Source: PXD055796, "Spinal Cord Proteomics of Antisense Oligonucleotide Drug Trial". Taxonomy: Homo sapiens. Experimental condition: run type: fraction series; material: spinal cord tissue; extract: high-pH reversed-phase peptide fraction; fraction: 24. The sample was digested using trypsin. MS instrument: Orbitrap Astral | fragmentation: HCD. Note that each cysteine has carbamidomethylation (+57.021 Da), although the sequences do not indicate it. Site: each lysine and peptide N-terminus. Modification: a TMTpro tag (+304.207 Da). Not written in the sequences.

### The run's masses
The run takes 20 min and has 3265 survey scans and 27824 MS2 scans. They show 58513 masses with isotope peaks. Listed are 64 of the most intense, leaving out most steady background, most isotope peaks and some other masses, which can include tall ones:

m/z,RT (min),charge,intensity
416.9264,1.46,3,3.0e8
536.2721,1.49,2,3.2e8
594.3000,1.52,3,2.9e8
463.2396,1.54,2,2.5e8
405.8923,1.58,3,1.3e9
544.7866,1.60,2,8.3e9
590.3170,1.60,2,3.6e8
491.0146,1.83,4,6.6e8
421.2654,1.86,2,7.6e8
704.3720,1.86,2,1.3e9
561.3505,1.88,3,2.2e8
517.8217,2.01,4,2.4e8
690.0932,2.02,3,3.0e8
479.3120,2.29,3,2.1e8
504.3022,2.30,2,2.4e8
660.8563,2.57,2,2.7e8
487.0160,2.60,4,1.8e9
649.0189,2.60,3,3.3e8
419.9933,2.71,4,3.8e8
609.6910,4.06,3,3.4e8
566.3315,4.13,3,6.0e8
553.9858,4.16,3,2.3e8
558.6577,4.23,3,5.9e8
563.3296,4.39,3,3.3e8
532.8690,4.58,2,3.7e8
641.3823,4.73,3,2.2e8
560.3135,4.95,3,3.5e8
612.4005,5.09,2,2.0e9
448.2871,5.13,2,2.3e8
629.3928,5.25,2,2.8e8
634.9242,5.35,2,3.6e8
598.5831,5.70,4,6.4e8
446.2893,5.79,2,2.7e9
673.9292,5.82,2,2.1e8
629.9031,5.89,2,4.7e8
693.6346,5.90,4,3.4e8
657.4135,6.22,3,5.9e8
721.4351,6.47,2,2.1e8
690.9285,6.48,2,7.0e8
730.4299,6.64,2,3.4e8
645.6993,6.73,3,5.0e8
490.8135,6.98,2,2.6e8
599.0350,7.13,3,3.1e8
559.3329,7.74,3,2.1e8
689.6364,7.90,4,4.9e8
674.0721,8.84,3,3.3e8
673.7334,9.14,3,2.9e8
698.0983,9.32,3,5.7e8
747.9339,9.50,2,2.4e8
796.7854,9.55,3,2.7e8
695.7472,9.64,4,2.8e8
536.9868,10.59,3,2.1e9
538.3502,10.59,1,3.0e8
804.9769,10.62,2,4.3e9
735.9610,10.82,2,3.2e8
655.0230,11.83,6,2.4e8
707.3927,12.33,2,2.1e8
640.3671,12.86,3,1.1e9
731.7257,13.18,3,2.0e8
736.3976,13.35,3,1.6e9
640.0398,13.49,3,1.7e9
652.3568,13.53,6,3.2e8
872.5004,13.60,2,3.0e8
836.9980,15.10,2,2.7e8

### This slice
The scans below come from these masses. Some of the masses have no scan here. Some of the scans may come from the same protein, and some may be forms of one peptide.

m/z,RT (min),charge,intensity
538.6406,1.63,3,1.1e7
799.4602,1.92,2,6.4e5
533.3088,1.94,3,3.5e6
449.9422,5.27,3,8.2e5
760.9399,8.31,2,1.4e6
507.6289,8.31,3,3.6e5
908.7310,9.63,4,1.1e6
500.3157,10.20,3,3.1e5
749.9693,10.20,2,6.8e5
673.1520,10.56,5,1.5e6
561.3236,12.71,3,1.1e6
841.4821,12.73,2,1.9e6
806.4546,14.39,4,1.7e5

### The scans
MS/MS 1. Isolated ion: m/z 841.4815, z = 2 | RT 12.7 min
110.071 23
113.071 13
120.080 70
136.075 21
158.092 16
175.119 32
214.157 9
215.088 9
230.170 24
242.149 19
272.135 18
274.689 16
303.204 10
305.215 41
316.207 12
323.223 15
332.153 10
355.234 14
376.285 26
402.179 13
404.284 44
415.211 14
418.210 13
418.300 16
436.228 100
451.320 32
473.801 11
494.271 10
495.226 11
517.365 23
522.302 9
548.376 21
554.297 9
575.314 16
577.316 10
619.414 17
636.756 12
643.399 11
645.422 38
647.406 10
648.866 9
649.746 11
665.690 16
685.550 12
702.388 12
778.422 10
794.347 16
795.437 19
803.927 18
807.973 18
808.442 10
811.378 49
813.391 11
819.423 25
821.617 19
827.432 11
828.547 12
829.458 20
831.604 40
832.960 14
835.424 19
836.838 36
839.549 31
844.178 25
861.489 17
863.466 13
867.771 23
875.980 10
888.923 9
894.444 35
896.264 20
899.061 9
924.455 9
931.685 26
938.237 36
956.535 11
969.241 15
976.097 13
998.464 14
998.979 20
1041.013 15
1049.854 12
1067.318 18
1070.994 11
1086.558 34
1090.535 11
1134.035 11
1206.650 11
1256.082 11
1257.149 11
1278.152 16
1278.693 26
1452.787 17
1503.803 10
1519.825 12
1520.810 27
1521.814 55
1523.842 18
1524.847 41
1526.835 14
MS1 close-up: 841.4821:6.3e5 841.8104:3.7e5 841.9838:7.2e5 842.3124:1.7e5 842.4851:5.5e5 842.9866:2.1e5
Rank 1: VIQIIPYDFNR
Confidence in the match: very strong, 99%
Alternatives: -
Ion assignments:
m/z 120.080: immonium F
m/z 136.075: immonium Y
m/z 158.092: y1-NH3
m/z 175.119: y1
m/z 272.135: y2-NH3
m/z 305.215: whole tag
m/z 355.234: int. IQI
m/z 376.285: a1
m/z 404.284: b1
m/z 436.228: y3
m/z 517.365: b2
m/z 645.422: b3
m/z 794.347: y6-NH3
m/z 811.378: y6
m/z 832.960: p-NH3 2+
m/z 924.455: y7
m/z 1278.693: y10

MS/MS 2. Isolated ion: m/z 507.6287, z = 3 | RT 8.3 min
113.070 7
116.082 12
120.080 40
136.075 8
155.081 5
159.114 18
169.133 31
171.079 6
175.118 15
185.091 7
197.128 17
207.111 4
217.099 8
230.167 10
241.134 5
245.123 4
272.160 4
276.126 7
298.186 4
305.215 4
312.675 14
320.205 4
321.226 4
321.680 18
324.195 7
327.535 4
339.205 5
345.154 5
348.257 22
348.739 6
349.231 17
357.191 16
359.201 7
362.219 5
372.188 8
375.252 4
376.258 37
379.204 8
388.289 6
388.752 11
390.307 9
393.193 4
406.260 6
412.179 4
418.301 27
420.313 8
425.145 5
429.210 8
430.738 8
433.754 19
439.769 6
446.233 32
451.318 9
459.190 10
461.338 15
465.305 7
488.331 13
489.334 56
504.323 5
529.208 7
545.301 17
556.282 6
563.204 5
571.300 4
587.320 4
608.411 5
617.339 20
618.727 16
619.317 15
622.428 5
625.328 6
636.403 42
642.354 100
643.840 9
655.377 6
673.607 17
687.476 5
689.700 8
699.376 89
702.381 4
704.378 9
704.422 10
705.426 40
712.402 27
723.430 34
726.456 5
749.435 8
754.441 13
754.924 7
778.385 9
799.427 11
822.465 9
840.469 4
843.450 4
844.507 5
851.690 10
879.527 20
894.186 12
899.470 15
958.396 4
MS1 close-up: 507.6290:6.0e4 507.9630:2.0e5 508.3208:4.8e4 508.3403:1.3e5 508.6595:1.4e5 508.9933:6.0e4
Rank 1: AIFSVGPVSPSR
Confidence in the match: very strong, 98%
Alternatives: -
Ion assignments:
m/z 120.080: immonium F
m/z 155.081: int. GP
m/z 169.133: int. PV-CO
m/z 175.118: y1
m/z 185.091: int. SP
m/z 197.128: int. PV
m/z 245.123: y2-NH3
m/z 305.215: whole tag
m/z 312.675: y6-H2O 2+
m/z 321.680: y6 2+
m/z 348.257: a1
m/z 359.201: y3
m/z 429.210: y4-NH3
m/z 446.233: y4
m/z 461.338: a2
m/z 489.334: b2
m/z 545.301: y5
m/z 608.411: a3
m/z 625.328: y6-NH3
m/z 636.403: b3
m/z 642.354: y6
m/z 699.376: y7
m/z 705.426: b4-H2O
m/z 723.430: b4
m/z 879.527: b6

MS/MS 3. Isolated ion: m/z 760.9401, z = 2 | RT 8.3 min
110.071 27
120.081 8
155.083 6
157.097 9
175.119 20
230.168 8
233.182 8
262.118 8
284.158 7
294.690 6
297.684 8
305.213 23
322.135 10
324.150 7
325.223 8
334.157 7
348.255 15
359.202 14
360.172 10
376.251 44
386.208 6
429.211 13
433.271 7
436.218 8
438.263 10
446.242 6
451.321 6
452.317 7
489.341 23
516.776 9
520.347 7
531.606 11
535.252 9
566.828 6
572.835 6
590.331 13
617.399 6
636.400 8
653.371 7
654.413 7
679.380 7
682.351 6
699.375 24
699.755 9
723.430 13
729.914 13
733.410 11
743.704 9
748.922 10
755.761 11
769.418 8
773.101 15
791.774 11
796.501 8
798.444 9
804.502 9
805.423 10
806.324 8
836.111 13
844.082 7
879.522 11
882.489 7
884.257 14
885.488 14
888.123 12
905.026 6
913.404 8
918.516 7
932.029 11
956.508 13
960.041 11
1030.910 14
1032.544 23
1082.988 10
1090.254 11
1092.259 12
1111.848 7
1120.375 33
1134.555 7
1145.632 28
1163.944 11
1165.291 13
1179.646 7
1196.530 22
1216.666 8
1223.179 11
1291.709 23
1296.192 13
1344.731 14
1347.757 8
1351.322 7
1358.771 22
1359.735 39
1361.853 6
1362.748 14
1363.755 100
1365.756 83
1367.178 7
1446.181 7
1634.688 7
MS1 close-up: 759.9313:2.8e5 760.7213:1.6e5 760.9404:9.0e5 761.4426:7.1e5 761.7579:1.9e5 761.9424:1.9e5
The same neutral mass as scan 2, in a different charge state and at about the same time. Shared peaks include scan 2's b2, b3, b4, b6, y1, y3, y4 and y7.
Rank 1: AIFSVGPVSPSR
Confidence in the match: very strong, 99%
Alternatives: -
Ion assignments:
m/z 120.081: immonium F
m/z 175.119: y1
m/z 284.158: int. PVS
m/z 305.213: whole tag
m/z 348.255: a1
m/z 359.202: y3
m/z 376.251: b1
m/z 429.211: y4-NH3
m/z 446.242: y4
m/z 489.341: b2
m/z 516.776: y10 2+
m/z 636.400: b3
m/z 682.351: y7-NH3
m/z 699.375: y7
m/z 723.430: b4
m/z 798.444: y8
m/z 804.502: b5-H2O
m/z 879.522: b6
m/z 885.488: y9
m/z 1032.544: y10
m/z 1145.632: y11

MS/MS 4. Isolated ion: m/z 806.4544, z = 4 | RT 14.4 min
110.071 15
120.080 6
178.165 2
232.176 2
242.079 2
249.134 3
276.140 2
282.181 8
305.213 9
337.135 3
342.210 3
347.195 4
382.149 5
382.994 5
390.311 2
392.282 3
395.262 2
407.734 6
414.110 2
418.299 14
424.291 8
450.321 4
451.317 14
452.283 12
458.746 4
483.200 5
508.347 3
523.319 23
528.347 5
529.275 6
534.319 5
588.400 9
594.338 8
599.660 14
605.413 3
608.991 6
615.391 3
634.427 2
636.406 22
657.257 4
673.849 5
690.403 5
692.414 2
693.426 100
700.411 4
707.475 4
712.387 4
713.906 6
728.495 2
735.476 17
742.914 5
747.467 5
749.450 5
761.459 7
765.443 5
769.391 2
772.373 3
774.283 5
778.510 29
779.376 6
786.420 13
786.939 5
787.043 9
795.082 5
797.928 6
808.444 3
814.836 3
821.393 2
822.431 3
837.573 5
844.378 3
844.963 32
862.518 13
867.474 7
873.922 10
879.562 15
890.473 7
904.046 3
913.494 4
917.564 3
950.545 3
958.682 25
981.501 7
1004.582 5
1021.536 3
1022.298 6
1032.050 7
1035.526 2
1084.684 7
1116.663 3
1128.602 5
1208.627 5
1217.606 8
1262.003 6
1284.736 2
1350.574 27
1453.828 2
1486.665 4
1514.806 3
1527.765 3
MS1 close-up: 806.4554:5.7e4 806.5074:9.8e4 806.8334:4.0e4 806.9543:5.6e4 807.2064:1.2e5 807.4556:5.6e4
Rank 1: FKIGDQEFDHLPALLEFYK
Confidence in the match: strong, 90%
Alternatives: -
Ion assignments:
m/z 110.071: immonium H
m/z 120.080: immonium F
m/z 305.213: whole tag
m/z 424.291: a1
m/z 451.317: y1
m/z 452.283: b1
m/z 599.660: y12 3+
m/z 690.403: y9-H2O 2+
m/z 713.906: b7 2+
m/z 761.459: y3
m/z 844.963: b9 2+
m/z 890.473: y12-NH3 2+
m/z 913.494: b10 2+
m/z 1116.663: y6
m/z 1284.736: y8

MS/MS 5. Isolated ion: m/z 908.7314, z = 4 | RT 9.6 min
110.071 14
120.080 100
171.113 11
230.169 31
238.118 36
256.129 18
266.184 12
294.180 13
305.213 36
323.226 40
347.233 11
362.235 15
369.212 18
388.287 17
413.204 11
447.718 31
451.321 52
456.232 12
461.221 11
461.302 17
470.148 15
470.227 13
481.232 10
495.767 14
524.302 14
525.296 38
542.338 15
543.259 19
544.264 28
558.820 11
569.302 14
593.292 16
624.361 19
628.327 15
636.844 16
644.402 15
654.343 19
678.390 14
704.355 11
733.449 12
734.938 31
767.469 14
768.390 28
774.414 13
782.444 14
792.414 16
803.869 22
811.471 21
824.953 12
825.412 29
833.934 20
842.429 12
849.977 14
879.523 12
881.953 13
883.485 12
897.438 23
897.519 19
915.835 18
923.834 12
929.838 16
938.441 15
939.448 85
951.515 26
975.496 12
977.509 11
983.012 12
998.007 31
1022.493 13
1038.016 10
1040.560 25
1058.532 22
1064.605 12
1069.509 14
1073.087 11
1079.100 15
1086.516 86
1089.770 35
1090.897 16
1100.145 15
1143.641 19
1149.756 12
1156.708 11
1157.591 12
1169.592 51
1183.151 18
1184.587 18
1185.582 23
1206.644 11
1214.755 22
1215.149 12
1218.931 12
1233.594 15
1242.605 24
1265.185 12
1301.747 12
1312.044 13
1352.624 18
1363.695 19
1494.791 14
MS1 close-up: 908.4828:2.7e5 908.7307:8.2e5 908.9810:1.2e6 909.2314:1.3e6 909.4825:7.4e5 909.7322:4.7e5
Rank 1: GYENGNFVGPTIISNVKPNM[+15.9949]TCYK
Confidence in the match: very strong, 99%
Alternatives: -
Ion assignments:
m/z 120.080: immonium F
m/z 238.118: int. GPT-H2O
m/z 256.129: int. GPT
m/z 305.213: whole tag
m/z 362.235: b1
m/z 369.212: int. GPTI
m/z 451.321: y1
m/z 525.296: b2
m/z 644.402: int. KPN
m/z 654.343: b3
m/z 733.449: int. SNVK
m/z 768.390: b4
m/z 774.414: y3
m/z 825.412: b5
m/z 939.448: b6
m/z 1022.493: y5
m/z 1086.516: b7
m/z 1090.897: y23 3+
m/z 1157.591: a8
m/z 1169.592: y7-CH4SO
m/z 1185.582: b8
m/z 1215.149: y16-H2O 2+
m/z 1233.594: y7
m/z 1242.605: b9
m/z 1265.185: y17-NH3 2+

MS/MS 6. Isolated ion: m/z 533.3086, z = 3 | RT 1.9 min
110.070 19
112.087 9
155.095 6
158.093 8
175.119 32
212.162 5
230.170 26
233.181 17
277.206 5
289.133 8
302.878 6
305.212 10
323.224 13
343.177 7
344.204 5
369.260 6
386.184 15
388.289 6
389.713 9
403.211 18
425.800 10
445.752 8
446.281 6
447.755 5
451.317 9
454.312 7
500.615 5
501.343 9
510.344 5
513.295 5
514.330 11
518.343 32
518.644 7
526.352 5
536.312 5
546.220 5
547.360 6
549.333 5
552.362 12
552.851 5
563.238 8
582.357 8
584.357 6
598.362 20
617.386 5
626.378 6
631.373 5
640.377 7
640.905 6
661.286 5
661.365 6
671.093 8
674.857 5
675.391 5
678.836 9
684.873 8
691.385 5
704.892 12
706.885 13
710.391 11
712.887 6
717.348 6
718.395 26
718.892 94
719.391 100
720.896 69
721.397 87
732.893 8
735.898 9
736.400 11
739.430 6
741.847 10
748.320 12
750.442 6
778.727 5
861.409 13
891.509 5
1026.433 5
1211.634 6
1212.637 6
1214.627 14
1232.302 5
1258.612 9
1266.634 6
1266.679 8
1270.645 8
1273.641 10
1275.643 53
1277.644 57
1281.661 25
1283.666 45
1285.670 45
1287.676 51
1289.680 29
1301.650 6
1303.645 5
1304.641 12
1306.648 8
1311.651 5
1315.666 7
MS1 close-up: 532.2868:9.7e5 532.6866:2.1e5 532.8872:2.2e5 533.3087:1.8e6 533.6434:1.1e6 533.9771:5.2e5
Rank 1: KIGQCPMR
Confidence in the match: strong, 90%
Alternatives: -
Ion assignments:
m/z 112.087: immonium R-NH3
m/z 158.093: y1-NH3
m/z 175.119: y1
m/z 289.133: y2-NH3
m/z 305.212: whole tag
m/z 369.260: b1 2+
m/z 386.184: y3-NH3
m/z 403.211: y3
m/z 425.800: b2 2+
m/z 454.312: b3 2+
m/z 518.343: b4 2+
m/z 546.220: y4-NH3
m/z 563.238: y4
m/z 598.362: b5 2+
m/z 748.320: y6
m/z 861.409: y7

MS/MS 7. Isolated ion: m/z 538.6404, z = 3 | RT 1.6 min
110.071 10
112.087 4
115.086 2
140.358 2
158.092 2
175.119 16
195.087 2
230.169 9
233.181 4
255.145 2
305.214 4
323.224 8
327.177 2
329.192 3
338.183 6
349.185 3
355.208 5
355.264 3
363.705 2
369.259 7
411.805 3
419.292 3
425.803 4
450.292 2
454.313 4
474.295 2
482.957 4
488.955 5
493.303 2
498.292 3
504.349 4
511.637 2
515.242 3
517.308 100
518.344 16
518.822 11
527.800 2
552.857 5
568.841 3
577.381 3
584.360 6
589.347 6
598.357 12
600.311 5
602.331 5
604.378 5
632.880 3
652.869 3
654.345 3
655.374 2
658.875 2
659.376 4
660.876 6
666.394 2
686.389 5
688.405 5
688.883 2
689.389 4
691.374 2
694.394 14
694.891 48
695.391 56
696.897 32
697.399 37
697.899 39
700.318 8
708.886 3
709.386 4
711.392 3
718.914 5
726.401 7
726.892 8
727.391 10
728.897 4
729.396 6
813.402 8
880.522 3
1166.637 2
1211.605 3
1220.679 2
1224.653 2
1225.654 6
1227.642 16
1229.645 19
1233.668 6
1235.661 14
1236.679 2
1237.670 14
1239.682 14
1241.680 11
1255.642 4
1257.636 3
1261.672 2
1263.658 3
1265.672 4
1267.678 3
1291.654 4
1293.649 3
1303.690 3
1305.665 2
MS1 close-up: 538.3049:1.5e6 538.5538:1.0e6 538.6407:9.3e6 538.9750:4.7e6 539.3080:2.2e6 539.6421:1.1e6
Relative to scan 6, the neutral mass is about 16.00 Da heavier. The peaks in common include that scan's b1 2+, b2 2+, b3 2+, b4 2+, b5 2+ and y1.
Rank 1: KIGQCPM[+15.9949]R
Confidence in the match: strong, 90%
Alternatives: -
Ion assignments:
m/z 112.087: immonium R-NH3
m/z 158.092: y1-NH3
m/z 175.119: y1
m/z 305.214: whole tag
m/z 355.208: y3-CH4SO
m/z 369.259: b1 2+
m/z 425.803: b2 2+
m/z 454.313: b3 2+
m/z 515.242: y4-CH4SO
m/z 517.308: p-CH4SO 3+
m/z 518.344: b4 2+
m/z 589.347: b5-H2O 2+
m/z 598.357: b5 2+
m/z 700.318: y6-CH4SO
m/z 711.392: b7-H2O 2+
m/z 813.402: y7-CH4SO

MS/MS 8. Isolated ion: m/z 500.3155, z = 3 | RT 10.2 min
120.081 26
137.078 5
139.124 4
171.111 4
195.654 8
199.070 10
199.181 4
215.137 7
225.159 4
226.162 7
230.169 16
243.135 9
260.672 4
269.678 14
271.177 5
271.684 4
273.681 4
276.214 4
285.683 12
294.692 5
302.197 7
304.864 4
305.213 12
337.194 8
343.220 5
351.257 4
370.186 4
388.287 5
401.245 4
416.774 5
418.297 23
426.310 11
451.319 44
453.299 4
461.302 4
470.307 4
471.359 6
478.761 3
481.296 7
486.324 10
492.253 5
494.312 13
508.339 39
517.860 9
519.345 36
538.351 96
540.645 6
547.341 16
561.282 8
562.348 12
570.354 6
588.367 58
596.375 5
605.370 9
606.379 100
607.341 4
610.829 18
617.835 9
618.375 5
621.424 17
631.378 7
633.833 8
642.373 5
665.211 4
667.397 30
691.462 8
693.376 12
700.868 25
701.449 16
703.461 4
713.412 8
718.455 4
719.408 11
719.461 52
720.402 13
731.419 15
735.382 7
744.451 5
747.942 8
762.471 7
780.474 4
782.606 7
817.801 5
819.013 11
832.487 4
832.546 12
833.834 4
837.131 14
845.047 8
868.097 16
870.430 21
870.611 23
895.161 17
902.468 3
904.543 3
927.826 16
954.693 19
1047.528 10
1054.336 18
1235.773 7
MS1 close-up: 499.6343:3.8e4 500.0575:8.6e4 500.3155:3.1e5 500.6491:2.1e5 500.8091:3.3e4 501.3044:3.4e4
Rank 1: LTSLLESK
Confidence in the match: very strong, 99%
Alternatives: -
Ion assignments:
m/z 215.137: int. LE-CO
m/z 226.162: y1 2+
m/z 243.135: int. LE
m/z 260.672: y2-H2O 2+
m/z 269.678: y2 2+
m/z 305.213: whole tag
m/z 418.297: b1
m/z 451.319: y1
m/z 494.312: p-H2O 3+
m/z 519.345: b2
m/z 538.351: y2
m/z 588.367: b3-H2O
m/z 606.379: b3
m/z 667.397: y3
m/z 691.462: a4
m/z 701.449: b4-H2O
m/z 719.461: b4
m/z 762.471: y4-H2O
m/z 780.474: y4
m/z 832.546: b5

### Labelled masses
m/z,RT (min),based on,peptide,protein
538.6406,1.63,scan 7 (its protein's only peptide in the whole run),KIGQCPM[+15.9949]R,CRYL1 (rests on one peptide)
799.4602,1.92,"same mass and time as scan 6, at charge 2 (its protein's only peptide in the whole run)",KIGQCPMR,CRYL1 (rests on one peptide)
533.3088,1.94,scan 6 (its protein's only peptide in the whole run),KIGQCPMR,CRYL1 (rests on one peptide)
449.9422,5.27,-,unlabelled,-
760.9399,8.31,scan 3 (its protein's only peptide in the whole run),AIFSVGPVSPSR,LILRA1 (or a close relative) (rests on one peptide)
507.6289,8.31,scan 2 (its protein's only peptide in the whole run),AIFSVGPVSPSR,LILRA1 (or a close relative) (rests on one peptide)
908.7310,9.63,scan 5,GYENGNFVGPTIISNVKPNM[+15.9949]TCYK,ALDH6A1
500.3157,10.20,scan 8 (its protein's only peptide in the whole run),LTSLLESK,TTC5 (rests on one peptide)
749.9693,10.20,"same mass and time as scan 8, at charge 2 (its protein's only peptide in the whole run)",LTSLLESK,TTC5 (rests on one peptide)
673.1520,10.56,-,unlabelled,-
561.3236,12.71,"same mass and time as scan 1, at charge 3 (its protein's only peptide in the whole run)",VIQIIPYDFNR,PTPRE (rests on one peptide)
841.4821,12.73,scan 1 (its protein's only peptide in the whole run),VIQIIPYDFNR,PTPRE (rests on one peptide)
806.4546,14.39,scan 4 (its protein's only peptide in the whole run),FKIGDQEFDHLPALLEFYK,CRKL (rests on one peptide)